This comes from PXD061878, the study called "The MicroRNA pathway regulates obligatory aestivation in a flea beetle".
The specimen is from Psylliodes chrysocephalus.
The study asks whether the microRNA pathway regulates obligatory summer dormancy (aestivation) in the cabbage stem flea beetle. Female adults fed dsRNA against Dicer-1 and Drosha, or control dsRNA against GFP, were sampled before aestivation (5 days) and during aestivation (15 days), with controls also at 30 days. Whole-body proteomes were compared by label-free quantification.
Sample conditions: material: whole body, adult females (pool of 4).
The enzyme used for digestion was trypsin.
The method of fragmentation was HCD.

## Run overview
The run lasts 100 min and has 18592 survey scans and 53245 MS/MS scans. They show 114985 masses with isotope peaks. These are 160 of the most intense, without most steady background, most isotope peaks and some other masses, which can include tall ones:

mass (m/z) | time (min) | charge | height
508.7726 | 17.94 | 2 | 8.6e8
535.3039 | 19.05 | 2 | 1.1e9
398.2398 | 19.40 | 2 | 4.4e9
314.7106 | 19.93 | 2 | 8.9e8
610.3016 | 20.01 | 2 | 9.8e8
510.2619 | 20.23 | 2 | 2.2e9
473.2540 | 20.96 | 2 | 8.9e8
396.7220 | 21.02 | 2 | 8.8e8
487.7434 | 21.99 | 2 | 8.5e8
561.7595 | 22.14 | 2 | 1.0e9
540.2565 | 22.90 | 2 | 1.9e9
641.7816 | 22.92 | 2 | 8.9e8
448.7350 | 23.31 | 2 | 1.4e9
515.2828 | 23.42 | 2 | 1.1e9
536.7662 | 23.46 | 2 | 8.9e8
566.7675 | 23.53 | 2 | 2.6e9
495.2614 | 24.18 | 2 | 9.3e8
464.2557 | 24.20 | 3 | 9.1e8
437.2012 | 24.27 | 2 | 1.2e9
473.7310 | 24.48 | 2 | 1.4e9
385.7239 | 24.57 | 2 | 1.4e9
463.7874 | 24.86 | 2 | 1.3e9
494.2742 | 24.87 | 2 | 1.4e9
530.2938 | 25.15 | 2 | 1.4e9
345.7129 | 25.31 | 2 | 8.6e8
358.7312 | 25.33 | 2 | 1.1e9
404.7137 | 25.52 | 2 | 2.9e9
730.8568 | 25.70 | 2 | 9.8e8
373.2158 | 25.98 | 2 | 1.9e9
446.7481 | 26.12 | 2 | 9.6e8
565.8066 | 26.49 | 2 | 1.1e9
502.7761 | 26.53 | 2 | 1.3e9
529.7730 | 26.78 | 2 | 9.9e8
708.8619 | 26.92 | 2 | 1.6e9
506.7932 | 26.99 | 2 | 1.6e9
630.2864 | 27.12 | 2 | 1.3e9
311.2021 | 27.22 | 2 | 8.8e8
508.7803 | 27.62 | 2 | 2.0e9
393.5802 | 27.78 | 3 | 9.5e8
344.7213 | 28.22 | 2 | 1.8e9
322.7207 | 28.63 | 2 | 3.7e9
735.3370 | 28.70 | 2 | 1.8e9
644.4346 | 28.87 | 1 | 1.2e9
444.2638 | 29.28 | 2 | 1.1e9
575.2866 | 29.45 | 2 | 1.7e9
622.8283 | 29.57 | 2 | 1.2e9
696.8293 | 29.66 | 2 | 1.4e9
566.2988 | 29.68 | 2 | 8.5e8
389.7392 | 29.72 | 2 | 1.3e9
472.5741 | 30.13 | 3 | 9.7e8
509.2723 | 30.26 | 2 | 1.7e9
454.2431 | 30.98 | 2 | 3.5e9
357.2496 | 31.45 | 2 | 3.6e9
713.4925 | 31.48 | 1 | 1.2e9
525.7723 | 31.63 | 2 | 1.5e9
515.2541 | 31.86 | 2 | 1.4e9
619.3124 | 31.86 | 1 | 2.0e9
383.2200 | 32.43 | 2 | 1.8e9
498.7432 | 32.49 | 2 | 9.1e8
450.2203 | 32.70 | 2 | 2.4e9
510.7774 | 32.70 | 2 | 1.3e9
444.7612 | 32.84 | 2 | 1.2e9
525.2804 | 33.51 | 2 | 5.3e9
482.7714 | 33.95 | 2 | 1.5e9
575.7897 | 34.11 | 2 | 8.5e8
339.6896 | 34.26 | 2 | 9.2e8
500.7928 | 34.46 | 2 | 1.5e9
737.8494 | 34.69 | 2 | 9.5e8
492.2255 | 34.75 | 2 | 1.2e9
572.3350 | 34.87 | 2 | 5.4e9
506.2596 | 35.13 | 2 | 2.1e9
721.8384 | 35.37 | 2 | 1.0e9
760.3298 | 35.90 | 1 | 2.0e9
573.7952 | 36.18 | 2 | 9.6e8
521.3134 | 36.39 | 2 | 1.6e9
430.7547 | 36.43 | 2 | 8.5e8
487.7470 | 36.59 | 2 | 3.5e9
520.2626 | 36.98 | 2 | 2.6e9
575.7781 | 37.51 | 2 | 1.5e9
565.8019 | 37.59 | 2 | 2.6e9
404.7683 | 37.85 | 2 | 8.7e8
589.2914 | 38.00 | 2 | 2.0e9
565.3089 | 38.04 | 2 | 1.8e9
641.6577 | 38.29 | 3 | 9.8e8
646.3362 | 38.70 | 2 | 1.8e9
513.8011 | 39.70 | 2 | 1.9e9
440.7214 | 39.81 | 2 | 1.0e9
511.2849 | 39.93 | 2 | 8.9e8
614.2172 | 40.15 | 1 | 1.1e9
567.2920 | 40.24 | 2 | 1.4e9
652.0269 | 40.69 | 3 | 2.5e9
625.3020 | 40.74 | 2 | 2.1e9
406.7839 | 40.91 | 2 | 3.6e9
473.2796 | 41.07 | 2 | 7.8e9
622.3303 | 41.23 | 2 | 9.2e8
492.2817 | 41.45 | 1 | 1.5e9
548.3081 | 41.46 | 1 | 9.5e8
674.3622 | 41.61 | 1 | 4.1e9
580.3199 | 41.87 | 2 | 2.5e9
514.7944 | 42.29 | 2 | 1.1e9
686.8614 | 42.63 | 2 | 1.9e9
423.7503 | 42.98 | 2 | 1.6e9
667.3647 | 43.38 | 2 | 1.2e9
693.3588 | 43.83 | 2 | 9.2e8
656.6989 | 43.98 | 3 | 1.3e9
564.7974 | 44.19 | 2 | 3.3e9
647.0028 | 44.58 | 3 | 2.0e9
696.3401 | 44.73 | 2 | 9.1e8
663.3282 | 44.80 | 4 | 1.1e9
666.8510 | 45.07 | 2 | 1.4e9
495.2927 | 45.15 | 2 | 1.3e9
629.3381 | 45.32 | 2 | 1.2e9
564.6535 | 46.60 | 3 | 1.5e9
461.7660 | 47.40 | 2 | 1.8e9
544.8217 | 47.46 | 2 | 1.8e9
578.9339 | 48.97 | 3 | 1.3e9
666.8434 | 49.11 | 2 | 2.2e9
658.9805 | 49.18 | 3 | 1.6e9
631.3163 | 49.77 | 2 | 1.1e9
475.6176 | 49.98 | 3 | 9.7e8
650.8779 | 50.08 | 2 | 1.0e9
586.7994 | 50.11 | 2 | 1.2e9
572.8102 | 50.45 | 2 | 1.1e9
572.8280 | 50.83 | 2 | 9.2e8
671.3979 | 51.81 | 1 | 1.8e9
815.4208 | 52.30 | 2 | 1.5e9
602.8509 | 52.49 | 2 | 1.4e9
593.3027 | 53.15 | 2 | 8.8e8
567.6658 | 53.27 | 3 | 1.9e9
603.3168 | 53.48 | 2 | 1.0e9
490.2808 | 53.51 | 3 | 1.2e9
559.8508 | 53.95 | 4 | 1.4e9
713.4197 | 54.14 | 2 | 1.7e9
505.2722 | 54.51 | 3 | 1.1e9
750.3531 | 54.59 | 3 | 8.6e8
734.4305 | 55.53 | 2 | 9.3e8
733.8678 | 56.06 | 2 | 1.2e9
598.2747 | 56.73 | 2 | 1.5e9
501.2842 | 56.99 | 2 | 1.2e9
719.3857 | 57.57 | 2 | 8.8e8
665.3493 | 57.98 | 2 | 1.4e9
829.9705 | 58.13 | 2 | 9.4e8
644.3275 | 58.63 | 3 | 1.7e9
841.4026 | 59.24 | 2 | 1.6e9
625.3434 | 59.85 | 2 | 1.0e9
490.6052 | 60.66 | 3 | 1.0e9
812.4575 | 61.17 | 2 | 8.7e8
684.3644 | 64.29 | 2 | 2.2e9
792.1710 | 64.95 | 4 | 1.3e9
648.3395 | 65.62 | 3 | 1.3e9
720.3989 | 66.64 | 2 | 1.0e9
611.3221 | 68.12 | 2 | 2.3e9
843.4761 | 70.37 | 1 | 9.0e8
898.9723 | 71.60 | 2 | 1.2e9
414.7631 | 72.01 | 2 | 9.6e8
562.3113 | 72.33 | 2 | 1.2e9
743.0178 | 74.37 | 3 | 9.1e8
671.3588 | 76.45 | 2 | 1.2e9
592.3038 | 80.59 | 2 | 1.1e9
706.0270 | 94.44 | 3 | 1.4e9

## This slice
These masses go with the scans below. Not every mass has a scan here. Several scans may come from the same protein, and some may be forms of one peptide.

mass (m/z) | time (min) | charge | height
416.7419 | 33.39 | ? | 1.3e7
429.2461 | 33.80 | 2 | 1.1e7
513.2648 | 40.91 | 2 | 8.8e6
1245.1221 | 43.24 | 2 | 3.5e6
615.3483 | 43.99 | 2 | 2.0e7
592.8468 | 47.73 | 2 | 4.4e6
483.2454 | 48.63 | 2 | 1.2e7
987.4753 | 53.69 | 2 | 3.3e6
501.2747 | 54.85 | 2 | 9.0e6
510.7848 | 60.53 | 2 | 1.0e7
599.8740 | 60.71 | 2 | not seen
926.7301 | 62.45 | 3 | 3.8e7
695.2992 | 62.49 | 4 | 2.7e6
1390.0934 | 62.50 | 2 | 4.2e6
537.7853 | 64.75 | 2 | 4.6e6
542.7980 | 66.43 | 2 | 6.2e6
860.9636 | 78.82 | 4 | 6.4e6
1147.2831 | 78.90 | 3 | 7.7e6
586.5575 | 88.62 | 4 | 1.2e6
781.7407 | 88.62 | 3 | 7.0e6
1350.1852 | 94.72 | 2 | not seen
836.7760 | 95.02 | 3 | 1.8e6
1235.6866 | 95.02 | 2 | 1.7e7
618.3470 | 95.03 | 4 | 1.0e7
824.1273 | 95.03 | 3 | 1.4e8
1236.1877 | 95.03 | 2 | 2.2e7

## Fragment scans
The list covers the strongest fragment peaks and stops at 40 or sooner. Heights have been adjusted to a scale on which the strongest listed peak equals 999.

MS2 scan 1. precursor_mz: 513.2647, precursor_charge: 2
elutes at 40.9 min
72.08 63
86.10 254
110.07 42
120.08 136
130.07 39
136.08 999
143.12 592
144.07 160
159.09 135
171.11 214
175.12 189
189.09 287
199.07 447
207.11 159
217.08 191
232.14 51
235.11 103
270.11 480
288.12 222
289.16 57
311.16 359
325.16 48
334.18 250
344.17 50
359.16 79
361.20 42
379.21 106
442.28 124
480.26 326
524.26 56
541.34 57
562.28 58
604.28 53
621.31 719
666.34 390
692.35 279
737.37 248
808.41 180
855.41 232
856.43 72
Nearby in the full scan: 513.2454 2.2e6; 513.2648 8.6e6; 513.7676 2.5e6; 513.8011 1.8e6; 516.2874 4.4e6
Potential peptides: {"GLYAPYWR": "99%"}
Peak assignments: 175.12 = y1+ | 361.20 = y2+ | 524.26 = y3+ | 621.31 = y4+ | 311.16 = y4++ | 692.35 = y5+ | 855.41 = y6+ | 171.11 = b2+ | 334.18 = b3+ | 344.17 = y2-NH3+ | 604.28 = y4-NH3+ | 143.12 = a2+ | 207.11 = int. YA-CO | 235.11 = int. YA | 86.10 = imm L/I | 136.08 = imm Y | 159.09 = imm W

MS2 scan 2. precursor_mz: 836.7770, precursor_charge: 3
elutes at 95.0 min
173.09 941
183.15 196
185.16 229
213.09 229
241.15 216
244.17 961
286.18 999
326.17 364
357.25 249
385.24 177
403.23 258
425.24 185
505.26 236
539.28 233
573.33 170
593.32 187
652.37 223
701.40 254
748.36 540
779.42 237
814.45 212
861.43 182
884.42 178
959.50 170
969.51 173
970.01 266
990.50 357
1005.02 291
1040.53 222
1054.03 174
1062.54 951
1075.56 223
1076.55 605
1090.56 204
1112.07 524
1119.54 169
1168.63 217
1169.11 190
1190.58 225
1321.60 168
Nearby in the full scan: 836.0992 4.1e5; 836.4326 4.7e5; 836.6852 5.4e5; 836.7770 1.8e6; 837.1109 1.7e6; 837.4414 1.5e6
Potential peptides: {"TALVDASGVASLLTTAEAVITEIPK with a calcium ion in place of two protons (+37.947 Da) (unlocalised)": "40%"}
Peak assignments: 244.17 = y2+ | 357.25 = y3+ | 969.51 = y19++ | 1005.02 = y20++ | 1062.54 = y21++ | 1112.07 = y22++ | 779.42 = y23+++ | 173.09 = b2+ | 286.18 = b3+ | 385.24 = b4+ | 1054.03 = y21-NH3++ | 970.01 = y19++ M+1

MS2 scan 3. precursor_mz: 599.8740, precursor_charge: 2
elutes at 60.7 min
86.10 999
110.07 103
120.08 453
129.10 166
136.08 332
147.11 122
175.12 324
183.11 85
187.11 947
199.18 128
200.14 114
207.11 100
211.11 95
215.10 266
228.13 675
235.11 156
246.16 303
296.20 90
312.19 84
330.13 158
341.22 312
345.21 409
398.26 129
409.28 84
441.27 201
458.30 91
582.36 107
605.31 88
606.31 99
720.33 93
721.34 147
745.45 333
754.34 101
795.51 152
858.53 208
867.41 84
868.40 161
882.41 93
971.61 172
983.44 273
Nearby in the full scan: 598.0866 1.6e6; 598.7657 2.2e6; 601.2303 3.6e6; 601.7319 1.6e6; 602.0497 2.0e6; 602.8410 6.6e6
Potential peptides: {"INLLSTVLPTK": "99%"}
Peak assignments: 147.11 = y1+ | 345.21 = y3+ | 458.30 = y4+ | 745.45 = y7+ | 858.53 = y8+ | 971.61 = y9+ | 228.13 = b2+ | 341.22 = b3+ | 129.10 = y1-H2O+ | 441.27 = y4-NH3+ | 211.11 = b2-NH3+ | 200.14 = a2+ | 312.19 = int. LPT | 86.10 = imm L/I

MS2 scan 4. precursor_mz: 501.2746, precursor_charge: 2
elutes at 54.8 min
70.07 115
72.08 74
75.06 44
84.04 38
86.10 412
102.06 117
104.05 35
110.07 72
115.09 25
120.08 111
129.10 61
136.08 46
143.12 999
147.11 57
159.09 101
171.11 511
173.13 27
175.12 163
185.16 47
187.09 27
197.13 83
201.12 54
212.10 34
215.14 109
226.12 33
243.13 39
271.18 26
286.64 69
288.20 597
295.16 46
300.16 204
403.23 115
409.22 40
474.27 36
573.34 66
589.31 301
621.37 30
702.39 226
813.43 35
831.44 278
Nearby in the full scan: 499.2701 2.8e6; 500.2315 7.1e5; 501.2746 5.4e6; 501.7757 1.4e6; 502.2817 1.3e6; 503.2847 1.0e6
Potential peptides: {"GIEIWDIR": "99%"}
Peak assignments: 175.12 = y1+ | 288.20 = y2+ | 403.23 = y3+ | 589.31 = y4+ | 295.16 = y4++ | 702.39 = y5+ | 831.44 = y6+ | 171.11 = b2+ | 300.16 = b3+ | 271.18 = y2-NH3+ | 286.64 = y4-NH3++ | 813.43 = y6-H2O+ | 143.12 = a2+ | 215.14 = int. IE-CO | 243.13 = int. IE | 84.04 = imm E-H2O | 86.10 = imm L/I | 102.06 = imm E | 159.09 = imm W

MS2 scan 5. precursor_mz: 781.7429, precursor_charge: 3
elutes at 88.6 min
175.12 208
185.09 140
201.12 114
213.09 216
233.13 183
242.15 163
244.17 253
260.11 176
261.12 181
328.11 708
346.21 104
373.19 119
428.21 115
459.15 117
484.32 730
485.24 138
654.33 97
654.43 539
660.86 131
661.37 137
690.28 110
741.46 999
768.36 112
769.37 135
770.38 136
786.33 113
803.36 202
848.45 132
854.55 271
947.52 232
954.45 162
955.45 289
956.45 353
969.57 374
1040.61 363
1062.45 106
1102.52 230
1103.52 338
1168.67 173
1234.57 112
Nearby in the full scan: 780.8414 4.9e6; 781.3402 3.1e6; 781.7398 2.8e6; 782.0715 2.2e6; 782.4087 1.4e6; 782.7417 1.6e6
Potential peptides: {"MSENDLLMQLQADISGIPVIR": "99%"}
Peak assignments: 175.12 = y1+ | 484.32 = y4+ | 654.43 = y6+ | 741.46 = y7+ | 854.55 = y8+ | 969.57 = y9+ | 1040.61 = y10+ | 1168.67 = y11+ | 690.28 = b6+ | 803.36 = b7+ | 786.33 = b7-NH3+ | 201.12 = int. IS | 242.15 = int. QL | 260.11 = int. MQ | 373.19 = int. LMQ | 428.21 = int. LQAD

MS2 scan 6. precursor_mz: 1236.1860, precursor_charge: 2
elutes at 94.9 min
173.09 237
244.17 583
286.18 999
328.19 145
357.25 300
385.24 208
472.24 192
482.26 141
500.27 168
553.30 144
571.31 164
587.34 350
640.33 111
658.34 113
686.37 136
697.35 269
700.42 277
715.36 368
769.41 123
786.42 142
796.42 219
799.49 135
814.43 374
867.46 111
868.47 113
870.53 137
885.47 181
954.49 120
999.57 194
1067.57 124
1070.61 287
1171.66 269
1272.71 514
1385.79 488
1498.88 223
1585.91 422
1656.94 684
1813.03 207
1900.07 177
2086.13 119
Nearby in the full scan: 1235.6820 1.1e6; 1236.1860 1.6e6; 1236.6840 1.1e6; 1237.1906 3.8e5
Potential peptides: {"TALVDASGVASLLTTAEAVITEIPK as its M+1 isotope": "99%"}
Peak assignments: 244.17 = y2+ | 357.25 = y3+ | 587.34 = y5+ | 700.42 = y6+ | 799.49 = y7+ | 870.53 = y8+ | 999.57 = y9+ | 1070.61 = y10+ | 1171.66 = y11+ | 1272.71 = y12+ | 1385.79 = y13+ | 1498.88 = y14+ | 1585.91 = y15+ | 1656.94 = y16+ | 1813.03 = y18+ | 1900.07 = y19+ | 2086.13 = y21+ | 173.09 = b2+ | 286.18 = b3+ | 385.24 = b4+ | 500.27 = b5+ | 571.31 = b6+ | 658.34 = b7+ | 715.36 = b8+ | 814.43 = b9+ | 885.47 = b10+ | 482.26 = b5-H2O+ | 553.30 = b6-H2O+ | 640.33 = b7-H2O+ | 697.35 = b8-H2O+ | 796.42 = b9-H2O+ | 867.46 = b10-H2O+ | 954.49 = b11-H2O+ | 1067.57 = b12-H2O+ | 328.19 = int. LVD | 868.47 = b10-H2O+ M+1

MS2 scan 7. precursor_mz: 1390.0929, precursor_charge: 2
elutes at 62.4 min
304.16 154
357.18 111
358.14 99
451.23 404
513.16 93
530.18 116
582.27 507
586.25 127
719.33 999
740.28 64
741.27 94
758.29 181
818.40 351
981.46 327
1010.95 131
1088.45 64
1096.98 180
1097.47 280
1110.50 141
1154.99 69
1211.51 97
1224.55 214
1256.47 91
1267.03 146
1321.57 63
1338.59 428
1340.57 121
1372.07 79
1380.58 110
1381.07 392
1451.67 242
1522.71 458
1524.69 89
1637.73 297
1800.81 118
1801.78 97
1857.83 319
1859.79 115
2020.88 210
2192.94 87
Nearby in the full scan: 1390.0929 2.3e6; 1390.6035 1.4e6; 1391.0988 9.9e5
Potential peptides: {"VEQNDGDYGYDALNNEYVHMFER as its M+1 isotope": "99%"}
Peak assignments: 304.16 = y2+ | 451.23 = y3+ | 582.27 = y4+ | 719.33 = y5+ | 818.40 = y6+ | 981.46 = y7+ | 1110.50 = y8+ | 1224.55 = y9+ | 1338.59 = y10+ | 1451.67 = y11+ | 1522.71 = y12+ | 1637.73 = y13+ | 1800.81 = y14+ | 1857.83 = y15+ | 2020.88 = y16+ | 1010.95 = y16++ | 2192.94 = y18+ | 1096.98 = y18++ | 1211.51 = y20++ | 357.18 = b3+ | 586.25 = b5+ | 758.29 = b7+ | 1256.47 = b11+ | 1321.57 = y10-NH3+ | 1088.45 = y18-NH3++ | 1267.03 = y21-NH3++ | 740.28 = b7-H2O+ | 741.27 = b7-NH3+ | 1380.58 = precursor-H2O++ | 1381.07 = precursor-NH3++ | 358.14 = int. QND | 1097.47 = y18++ M+1

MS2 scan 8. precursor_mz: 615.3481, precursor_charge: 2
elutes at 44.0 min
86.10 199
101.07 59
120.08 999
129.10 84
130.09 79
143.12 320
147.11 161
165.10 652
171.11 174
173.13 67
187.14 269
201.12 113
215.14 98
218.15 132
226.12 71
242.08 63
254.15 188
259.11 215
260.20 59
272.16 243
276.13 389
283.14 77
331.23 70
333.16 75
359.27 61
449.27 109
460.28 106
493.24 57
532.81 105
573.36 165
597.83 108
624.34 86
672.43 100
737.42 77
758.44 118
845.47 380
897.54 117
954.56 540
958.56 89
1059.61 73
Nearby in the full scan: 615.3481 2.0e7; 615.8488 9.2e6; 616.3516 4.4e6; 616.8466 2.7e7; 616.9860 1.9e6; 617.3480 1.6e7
Potential peptides: {"FQGPQVLEIAK": "99%"}
Peak assignments: 147.11 = y1+ | 218.15 = y2+ | 331.23 = y3+ | 460.28 = y4+ | 573.36 = y5+ | 672.43 = y6+ | 897.54 = y8+ | 449.27 = y8++ | 954.56 = y9+ | 276.13 = b2+ | 333.16 = b3+ | 129.10 = y1-H2O+ | 130.09 = y1-NH3+ | 201.12 = y2-NH3+ | 532.81 = y10-H2O++ | 259.11 = b2-NH3+ | 226.12 = int. PQ | 283.14 = int. QGP | 86.10 = imm L/I | 101.07 = imm Q | 120.08 = imm F
Likely also present: GITLSADNVVIK, 2+, precursor 615.36. Ions: 171.11 = b2+ | 260.20 = y2+ | 272.16 = b3+ | 359.27 = y3+ | 758.44 = y7+ | 845.47 = y8+ | 958.56 = y9+ | 1059.61 = y10+

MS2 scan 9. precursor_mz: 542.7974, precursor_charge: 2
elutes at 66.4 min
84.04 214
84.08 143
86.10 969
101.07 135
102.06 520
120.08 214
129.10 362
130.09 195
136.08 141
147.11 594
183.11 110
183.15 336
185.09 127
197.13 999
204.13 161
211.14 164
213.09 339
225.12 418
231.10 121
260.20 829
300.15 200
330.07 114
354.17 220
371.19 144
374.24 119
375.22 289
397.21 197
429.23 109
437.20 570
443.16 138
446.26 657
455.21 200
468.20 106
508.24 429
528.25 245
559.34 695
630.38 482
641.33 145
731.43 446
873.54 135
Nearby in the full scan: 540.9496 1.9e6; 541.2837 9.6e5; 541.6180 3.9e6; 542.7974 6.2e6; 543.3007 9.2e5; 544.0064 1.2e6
Potential peptides: {"[-17.0265]-QIETALADIK": "99%"}
Peak assignments: 147.11 = y1+ | 260.20 = y2+ | 375.22 = y3+ | 446.26 = y4+ | 559.34 = y5+ | 630.38 = y6+ | 731.43 = y7+ | 225.12 = b2+ | 354.17 = b3+ | 455.21 = b4+ | 129.10 = y1-H2O+ | 130.09 = y1-NH3+ | 429.23 = y4-NH3+ | 437.20 = b4-H2O+ | 508.24 = b5-H2O+ | 84.04 = a1+ | 197.13 = a2+ | 213.09 = int. ET-H2O | 231.10 = int. ET | 300.15 = int. LAD | 371.19 = int. ALAD | 84.08 = imm K-NH3 | 86.10 = imm L/I | 101.07 = imm Q | 102.06 = imm E

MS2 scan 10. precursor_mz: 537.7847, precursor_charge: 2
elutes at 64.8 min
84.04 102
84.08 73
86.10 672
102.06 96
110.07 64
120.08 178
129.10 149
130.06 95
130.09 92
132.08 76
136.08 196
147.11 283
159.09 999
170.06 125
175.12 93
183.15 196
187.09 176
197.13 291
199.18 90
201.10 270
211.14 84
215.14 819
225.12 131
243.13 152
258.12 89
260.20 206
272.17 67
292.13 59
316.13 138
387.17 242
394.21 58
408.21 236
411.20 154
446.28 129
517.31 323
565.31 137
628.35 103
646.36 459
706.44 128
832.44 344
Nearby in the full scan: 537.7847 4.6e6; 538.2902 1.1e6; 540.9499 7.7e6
Potential peptides: {"ELWEAWLK": "99%"}
Peak assignments: 147.11 = y1+ | 260.20 = y2+ | 446.28 = y3+ | 517.31 = y4+ | 646.36 = y5+ | 832.44 = y6+ | 243.13 = b2+ | 129.10 = y1-H2O+ | 130.09 = y1-NH3+ | 628.35 = y5-H2O+ | 408.21 = y6-NH3++ | 225.12 = b2-H2O+ | 411.20 = b3-H2O+ | 102.06 = a1+ | 215.14 = a2+ | 258.12 = int. AW | 316.13 = int. WE | 387.17 = int. WEA | 84.04 = imm E-H2O | 84.08 = imm K-NH3 | 86.10 = imm L/I | 159.09 = imm W

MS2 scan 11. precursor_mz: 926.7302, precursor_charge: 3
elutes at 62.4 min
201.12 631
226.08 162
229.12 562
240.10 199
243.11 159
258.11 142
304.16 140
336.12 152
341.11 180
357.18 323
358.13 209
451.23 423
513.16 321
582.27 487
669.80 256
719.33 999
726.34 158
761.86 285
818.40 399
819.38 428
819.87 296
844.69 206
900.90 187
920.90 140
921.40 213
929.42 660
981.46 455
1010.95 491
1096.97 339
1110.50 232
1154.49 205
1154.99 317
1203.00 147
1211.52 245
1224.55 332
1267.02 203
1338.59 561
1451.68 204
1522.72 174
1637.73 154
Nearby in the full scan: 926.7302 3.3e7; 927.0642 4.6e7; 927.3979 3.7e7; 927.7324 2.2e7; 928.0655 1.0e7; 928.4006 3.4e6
Potential peptides: {"VEQNDGDYGYDALNNEYVHMFER": "99%"}
Peak assignments: 304.16 = y2+ | 451.23 = y3+ | 582.27 = y4+ | 719.33 = y5+ | 818.40 = y6+ | 981.46 = y7+ | 1110.50 = y8+ | 1224.55 = y9+ | 1338.59 = y10+ | 669.80 = y10++ | 1451.68 = y11+ | 726.34 = y11++ | 1522.72 = y12+ | 761.86 = y12++ | 1637.73 = y13+ | 900.90 = y14++ | 929.42 = y15++ | 1010.95 = y16++ | 1096.97 = y18++ | 1154.49 = y19++ | 1211.52 = y20++ | 229.12 = b2+ | 357.18 = b3+ | 920.90 = y15-NH3++ | 1203.00 = y20-NH3++ | 1267.02 = y21-NH3++ | 201.12 = a2+ | 240.10 = int. EQ-H2O | 243.11 = int. QN | 258.11 = int. EQ | 336.12 = int. GDY | 358.13 = int. QND | 921.40 = y15-NH3++ M+1 | 1154.99 = y19++ M+1

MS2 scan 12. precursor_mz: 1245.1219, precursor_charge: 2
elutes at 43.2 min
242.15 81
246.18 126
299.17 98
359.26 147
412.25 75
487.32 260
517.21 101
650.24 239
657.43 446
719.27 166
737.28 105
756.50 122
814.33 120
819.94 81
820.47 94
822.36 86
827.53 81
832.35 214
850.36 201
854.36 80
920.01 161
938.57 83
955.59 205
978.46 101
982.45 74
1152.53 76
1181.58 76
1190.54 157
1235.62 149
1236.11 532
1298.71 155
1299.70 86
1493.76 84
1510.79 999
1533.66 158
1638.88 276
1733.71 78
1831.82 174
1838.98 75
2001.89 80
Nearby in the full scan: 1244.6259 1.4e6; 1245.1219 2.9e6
Potential peptides: {"C[+57.0215]SSSLDSIKPDNNDQAVGIQIVK as its M+1 isotope": "99%"}
Peak assignments: 246.18 = y2+ | 359.26 = y3+ | 487.32 = y4+ | 657.43 = y6+ | 756.50 = y7+ | 827.53 = y8+ | 955.59 = y9+ | 1298.71 = y12+ | 1510.79 = y14+ | 1638.88 = y15+ | 819.94 = y15++ | 1838.98 = y17+ | 920.01 = y17++ | 650.24 = b6+ | 737.28 = b7+ | 850.36 = b8+ | 978.46 = b9+ | 1190.54 = b11+ | 1533.66 = b14+ | 1831.82 = b17+ | 2001.89 = b19+ | 938.57 = y9-NH3+ | 1493.76 = y14-NH3+ | 517.21 = b5-H2O+ | 719.27 = b7-H2O+ | 832.35 = b8-H2O+ | 822.36 = b15-H2O++ | 1235.62 = precursor-H2O++ | 1236.11 = precursor-NH3++ | 242.15 = int. IQ | 299.17 = int. QAV | 412.25 = int. GIQI

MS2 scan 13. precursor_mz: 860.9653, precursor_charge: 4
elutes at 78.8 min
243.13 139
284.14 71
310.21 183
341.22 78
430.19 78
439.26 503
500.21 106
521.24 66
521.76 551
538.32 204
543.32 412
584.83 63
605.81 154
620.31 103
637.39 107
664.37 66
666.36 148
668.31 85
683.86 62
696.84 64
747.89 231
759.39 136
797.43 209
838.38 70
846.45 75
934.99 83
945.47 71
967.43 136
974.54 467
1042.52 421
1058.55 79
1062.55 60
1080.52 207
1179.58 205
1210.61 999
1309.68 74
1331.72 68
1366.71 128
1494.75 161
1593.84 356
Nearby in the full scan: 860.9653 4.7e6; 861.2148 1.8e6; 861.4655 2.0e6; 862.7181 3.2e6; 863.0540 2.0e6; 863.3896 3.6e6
Potential peptides: {"NIIVSHPVNPPYYVPVIEVVPAPWTDPEVAK as its M+1 isotope": "90%"}
Peak assignments: 543.32 = y5+ | 759.39 = y7+ | 945.47 = y8+ | 1042.52 = y9+ | 521.76 = y9++ | 1210.61 = y11+ | 605.81 = y11++ | 1309.68 = y12+ | 341.22 = b3+ | 664.37 = b6+ | 974.54 = b9+ | 584.83 = b11++ | 1331.72 = b12+ | 666.36 = b12++ | 747.89 = b13++ | 1593.84 = b14+ | 797.43 = b14++ | 243.13 = int. IE | 284.14 = int. PW | 310.21 = int. PVI | 439.26 = int. PVIE | 500.21 = int. PWTD | 521.24 = int. PPYY | 538.32 = int. PVIEV | 620.31 = int. PPYYV | 637.39 = int. PVIEVV | 668.31 = int. PAPWTD

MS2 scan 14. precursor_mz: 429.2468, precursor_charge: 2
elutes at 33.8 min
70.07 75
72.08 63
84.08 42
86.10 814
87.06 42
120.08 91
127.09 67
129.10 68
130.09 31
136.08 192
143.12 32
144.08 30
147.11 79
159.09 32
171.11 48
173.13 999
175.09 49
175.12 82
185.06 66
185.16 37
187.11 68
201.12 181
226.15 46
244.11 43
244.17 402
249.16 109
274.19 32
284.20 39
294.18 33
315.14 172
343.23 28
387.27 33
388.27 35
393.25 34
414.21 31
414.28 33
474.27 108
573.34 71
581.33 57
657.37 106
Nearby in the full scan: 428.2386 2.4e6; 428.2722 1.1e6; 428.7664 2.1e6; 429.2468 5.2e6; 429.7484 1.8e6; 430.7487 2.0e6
Potential peptides: {"SLGWAVPK": "99%"}
Peak assignments: 147.11 = y1+ | 244.17 = y2+ | 343.23 = y3+ | 657.37 = y6+ | 201.12 = b2+ | 129.10 = y1-H2O+ | 130.09 = y1-NH3+ | 226.15 = y2-H2O+ | 173.13 = a2+ | 143.12 = int. LG-CO | 171.11 = int. LG | 244.11 = int. GW | 315.14 = int. GWA | 414.21 = int. GWAV | 70.07 = imm P | 72.08 = imm V | 84.08 = imm K-NH3 | 86.10 = imm L/I | 159.09 = imm W

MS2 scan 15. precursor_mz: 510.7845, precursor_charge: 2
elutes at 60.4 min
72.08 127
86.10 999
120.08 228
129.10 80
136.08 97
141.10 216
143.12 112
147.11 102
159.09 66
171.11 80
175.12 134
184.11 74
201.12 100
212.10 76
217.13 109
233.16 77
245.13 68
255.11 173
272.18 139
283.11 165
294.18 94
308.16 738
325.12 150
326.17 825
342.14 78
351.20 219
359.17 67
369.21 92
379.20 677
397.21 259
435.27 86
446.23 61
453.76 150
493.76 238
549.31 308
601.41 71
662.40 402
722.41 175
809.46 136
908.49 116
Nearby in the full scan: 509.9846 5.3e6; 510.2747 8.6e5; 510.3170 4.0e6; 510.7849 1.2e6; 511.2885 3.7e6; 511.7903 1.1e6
Potential peptides: {"NPFLNFLR": "99%"}
Peak assignments: 175.12 = y1+ | 435.27 = y3+ | 549.31 = y4+ | 662.40 = y5+ | 809.46 = y6+ | 453.76 = y7++ | 212.10 = b2+ | 359.17 = b3+ | 342.14 = b3-NH3+ | 184.11 = a2+ | 86.10 = imm L/I | 120.08 = imm F

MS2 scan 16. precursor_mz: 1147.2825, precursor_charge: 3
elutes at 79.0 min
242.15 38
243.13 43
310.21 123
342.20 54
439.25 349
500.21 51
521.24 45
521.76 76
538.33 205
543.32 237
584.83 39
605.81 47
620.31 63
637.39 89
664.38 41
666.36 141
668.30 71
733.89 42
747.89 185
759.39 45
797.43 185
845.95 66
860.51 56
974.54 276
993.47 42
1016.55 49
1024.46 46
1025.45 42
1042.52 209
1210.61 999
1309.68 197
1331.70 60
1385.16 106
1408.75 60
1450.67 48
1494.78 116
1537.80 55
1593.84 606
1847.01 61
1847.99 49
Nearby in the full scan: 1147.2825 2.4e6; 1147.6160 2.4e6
Potential peptides: {"NIIVSHPVNPPYYVPVIEVVPAPWTDPEVAK": "99%"}
Peak assignments: 543.32 = y5+ | 759.39 = y7+ | 1042.52 = y9+ | 521.76 = y9++ | 1210.61 = y11+ | 605.81 = y11++ | 1309.68 = y12+ | 1408.75 = y13+ | 1537.80 = y14+ | 1847.01 = y17+ | 664.38 = b6+ | 860.51 = b8+ | 974.54 = b9+ | 584.83 = b11++ | 1331.70 = b12+ | 666.36 = b12++ | 1494.78 = b13+ | 747.89 = b13++ | 1593.84 = b14+ | 797.43 = b14++ | 845.95 = b15++ | 1016.55 = b18++ | 243.13 = int. IE | 310.21 = int. PVI | 342.20 = int. VIE | 439.25 = int. PVIE | 500.21 = int. PWTD | 521.24 = int. PPYY | 538.33 = int. PVIEV | 620.31 = int. PPYYV | 637.39 = int. PVIEVV | 668.30 = int. PAPWTD

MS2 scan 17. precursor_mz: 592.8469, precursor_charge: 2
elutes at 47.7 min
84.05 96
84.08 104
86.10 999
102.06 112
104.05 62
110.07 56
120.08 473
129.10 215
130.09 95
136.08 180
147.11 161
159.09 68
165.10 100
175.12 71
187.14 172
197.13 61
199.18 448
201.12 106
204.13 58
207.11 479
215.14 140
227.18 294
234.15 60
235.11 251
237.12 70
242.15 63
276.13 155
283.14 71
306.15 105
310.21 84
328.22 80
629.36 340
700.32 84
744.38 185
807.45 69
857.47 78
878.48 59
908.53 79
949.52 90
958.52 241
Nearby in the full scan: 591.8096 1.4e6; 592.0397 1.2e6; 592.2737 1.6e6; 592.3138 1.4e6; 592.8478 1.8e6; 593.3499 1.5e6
Potential peptides: {"ILTIDPSNALK": "99%"}
Peak assignments: 147.11 = y1+ | 629.36 = y6+ | 744.38 = y7+ | 857.47 = y8+ | 958.52 = y9+ | 227.18 = b2+ | 328.22 = b3+ | 129.10 = y1-H2O+ | 130.09 = y1-NH3+ | 310.21 = b3-H2O+ | 199.18 = a2+ | 187.14 = int. LT-CO | 197.13 = int. LT-H2O | 215.14 = int. LT | 84.08 = imm K-NH3 | 86.10 = imm L/I

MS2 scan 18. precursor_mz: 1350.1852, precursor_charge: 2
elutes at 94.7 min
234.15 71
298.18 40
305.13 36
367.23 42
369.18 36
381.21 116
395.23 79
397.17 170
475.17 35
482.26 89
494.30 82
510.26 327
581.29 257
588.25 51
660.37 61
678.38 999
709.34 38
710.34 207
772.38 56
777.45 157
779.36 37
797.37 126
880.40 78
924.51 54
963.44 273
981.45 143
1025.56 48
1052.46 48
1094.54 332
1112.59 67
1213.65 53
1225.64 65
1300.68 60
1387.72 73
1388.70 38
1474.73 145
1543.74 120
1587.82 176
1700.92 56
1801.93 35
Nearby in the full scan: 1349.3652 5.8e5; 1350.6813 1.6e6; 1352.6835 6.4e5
Potential peptides: {"[-17.0265]-QVDAIAESTTILSSSTSTFVPSLFSK": "99%"}
Peak assignments: 234.15 = y2+ | 381.21 = y3+ | 494.30 = y4+ | 678.38 = y6+ | 777.45 = y7+ | 924.51 = y8+ | 1025.56 = y9+ | 1112.59 = y10+ | 1213.65 = y11+ | 1300.68 = y12+ | 1387.72 = y13+ | 1474.73 = y14+ | 1587.82 = y15+ | 1700.92 = y16+ | 1801.93 = y17+ | 397.17 = b4+ | 510.26 = b5+ | 581.29 = b6+ | 710.34 = b7+ | 797.37 = b8+ | 1225.64 = b12+ | 660.37 = y6-H2O+ | 779.36 = b8-H2O+ | 880.40 = b9-H2O+ | 981.45 = b10-H2O+ | 1094.54 = b11-H2O+ | 369.18 = a4+ | 482.26 = a5+ | 298.18 = int. PSL

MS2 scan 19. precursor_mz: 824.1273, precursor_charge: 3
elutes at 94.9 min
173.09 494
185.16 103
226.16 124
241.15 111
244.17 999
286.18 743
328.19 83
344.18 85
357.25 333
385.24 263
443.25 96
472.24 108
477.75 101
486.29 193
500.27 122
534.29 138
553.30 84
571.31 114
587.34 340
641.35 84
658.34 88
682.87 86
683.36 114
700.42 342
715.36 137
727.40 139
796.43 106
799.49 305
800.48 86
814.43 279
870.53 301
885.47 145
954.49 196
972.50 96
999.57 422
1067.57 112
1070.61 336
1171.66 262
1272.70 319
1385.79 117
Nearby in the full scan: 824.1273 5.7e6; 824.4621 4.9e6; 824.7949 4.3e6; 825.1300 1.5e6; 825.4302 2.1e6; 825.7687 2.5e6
Potential peptides: {"TALVDASGVASLLTTAEAVITEIPK": "99%"}
Peak assignments: 244.17 = y2+ | 357.25 = y3+ | 486.29 = y4+ | 587.34 = y5+ | 700.42 = y6+ | 799.49 = y7+ | 870.53 = y8+ | 999.57 = y9+ | 1070.61 = y10+ | 1171.66 = y11+ | 1272.70 = y12+ | 1385.79 = y13+ | 173.09 = b2+ | 286.18 = b3+ | 385.24 = b4+ | 500.27 = b5+ | 571.31 = b6+ | 658.34 = b7+ | 715.36 = b8+ | 814.43 = b9+ | 885.47 = b10+ | 972.50 = b11+ | 226.16 = y2-H2O+ | 553.30 = b6-H2O+ | 796.43 = b9-H2O+ | 954.49 = b11-H2O+ | 1067.57 = b12-H2O+ | 328.19 = int. LVD | 344.18 = int. ITE | 443.25 = int. VITE

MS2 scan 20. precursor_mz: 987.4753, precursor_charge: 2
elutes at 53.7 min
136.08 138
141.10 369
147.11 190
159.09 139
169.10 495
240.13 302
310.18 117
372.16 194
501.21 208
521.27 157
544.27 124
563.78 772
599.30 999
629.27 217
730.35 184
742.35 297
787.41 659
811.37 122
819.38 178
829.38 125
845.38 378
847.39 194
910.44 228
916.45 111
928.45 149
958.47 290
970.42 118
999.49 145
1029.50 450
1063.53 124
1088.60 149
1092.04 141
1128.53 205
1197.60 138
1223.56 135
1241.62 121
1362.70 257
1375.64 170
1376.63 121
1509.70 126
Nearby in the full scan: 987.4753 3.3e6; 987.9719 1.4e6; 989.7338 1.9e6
Potential peptides: {"YATC[+57.0215]AGNFGEVTEQ[+0.9840]IIAK as its M+1 isotope": "35%", "YATC[+57.0215]AGN[+0.9840]FGEVTEQIIAK as its M+1 isotope": "5%"}
Peak assignments, assuming the first: 147.11 = y1+ | 1088.60 = y10+ | 819.38 = y15++ | 136.08 = imm Y

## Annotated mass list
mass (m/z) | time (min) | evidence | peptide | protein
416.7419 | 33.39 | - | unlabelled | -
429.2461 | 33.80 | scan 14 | SLGWAVPK | glycerol kinase (A0A9P0CCL2)
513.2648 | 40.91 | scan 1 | GLYAPYWR | glycerol kinase (A0A9P0CCL2)
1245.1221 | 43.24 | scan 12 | C[+57.0215]SSSLDSIKPDNNDQAVGIQIVK as its M+1 isotope | Heat shock protein 60 (A0A9P0CME0)
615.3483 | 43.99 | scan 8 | FQGPQVLEIAK | 3-hydroxyacyl-CoA dehydrogenase (A0A9P0D389)
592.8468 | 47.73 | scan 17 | ILTIDPSNALK | Indole-3-acetaldehyde oxidase (A0A9P0CKE7)
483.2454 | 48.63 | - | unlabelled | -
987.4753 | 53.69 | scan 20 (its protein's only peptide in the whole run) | YATC[+57.0215]AGNFGEVTEQ[+0.9840]IIAK as its M+1 isotope (only a guess) | Vesicle-associated membrane protein 7 (A0A9P0CQZ7), if the peptide is right (rests on one peptide)
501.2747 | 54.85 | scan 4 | GIEIWDIR | glycerol kinase (A0A9P0CCL2)
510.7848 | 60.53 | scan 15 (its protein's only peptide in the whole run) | NPFLNFLR | Protamine (A0A9P0D104) (rests on one peptide)
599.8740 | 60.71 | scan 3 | INLLSTVLPTK | Indole-3-acetaldehyde oxidase (A0A9P0CKE7)
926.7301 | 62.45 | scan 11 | VEQNDGDYGYDALNNEYVHMFER | Heat shock protein 60 (A0A9P0CME0)
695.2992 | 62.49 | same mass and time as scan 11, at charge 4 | VEQNDGDYGYDALNNEYVHMFER | Heat shock protein 60 (A0A9P0CME0)
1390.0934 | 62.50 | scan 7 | VEQNDGDYGYDALNNEYVHMFER as its M+1 isotope | Heat shock protein 60 (A0A9P0CME0)
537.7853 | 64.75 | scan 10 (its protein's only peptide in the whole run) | ELWEAWLK | Stromal interaction molecule homolog (A0A9P0G4R9) (rests on one peptide)
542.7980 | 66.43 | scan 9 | [-17.0265]-QIETALADIK | 3-hydroxyacyl-CoA dehydrogenase (A0A9P0D389)
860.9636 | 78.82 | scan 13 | NIIVSHPVNPPYYVPVIEVVPAPWTDPEVAK as its M+1 isotope | 3-hydroxyacyl-CoA dehydrogenase (A0A9P0D389)
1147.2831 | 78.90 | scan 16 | NIIVSHPVNPPYYVPVIEVVPAPWTDPEVAK | 3-hydroxyacyl-CoA dehydrogenase (A0A9P0D389)
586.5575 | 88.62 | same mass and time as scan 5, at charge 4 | MSENDLLMQLQADISGIPVIR | glycerol kinase (A0A9P0CCL2)
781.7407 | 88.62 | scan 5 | MSENDLLMQLQADISGIPVIR | glycerol kinase (A0A9P0CCL2)
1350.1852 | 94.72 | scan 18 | [-17.0265]-QVDAIAESTTILSSSTSTFVPSLFSK | 3-hydroxyacyl-CoA dehydrogenase (A0A9P0D389)
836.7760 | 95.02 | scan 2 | TALVDASGVASLLTTAEAVITEIPK with a calcium ion in place of two protons (+37.947 Da); the site is not settled (only a guess) | Heat shock protein 60 (A0A9P0CME0), if the peptide is right
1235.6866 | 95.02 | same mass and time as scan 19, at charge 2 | TALVDASGVASLLTTAEAVITEIPK | Heat shock protein 60 (A0A9P0CME0)
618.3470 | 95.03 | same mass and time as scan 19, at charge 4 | TALVDASGVASLLTTAEAVITEIPK | Heat shock protein 60 (A0A9P0CME0)
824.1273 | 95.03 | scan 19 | TALVDASGVASLLTTAEAVITEIPK | Heat shock protein 60 (A0A9P0CME0)
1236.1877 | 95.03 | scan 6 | TALVDASGVASLLTTAEAVITEIPK as its M+1 isotope | Heat shock protein 60 (A0A9P0CME0)

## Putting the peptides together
- Scans 1, 4, 5 and 14: 4 peptides of glycerol kinase (PSYICH_LOCUS2787, A0A9P0CCL2). These scans cover residues 365-372, 427-447, 467-474 and 509-516 of its 557 residues.
- Scans 3 and 17: 2 peptides of Indole-3-acetaldehyde oxidase (PSYICH_LOCUS2280, A0A9P0CKE7). These scans cover residues 568-578 and 669-679 of its 1249 residues.
- Scans 6, 7, 11, 12 and 19: 3 peptides of Heat shock protein 60 (PSYICH_LOCUS5793, A0A9P0CME0). These scans cover residues 447-469, 494-516 and 527-551 of its 573 residues. Scan 2 may belong here too.
- Scans 8, 9, 13, 16 and 18: 4 peptides of 3-hydroxyacyl-CoA dehydrogenase (PSYICH_LOCUS10169, A0A9P0D389). These scans cover residues 38-47, 105-130, 137-167 and 269-279 of its 315 residues.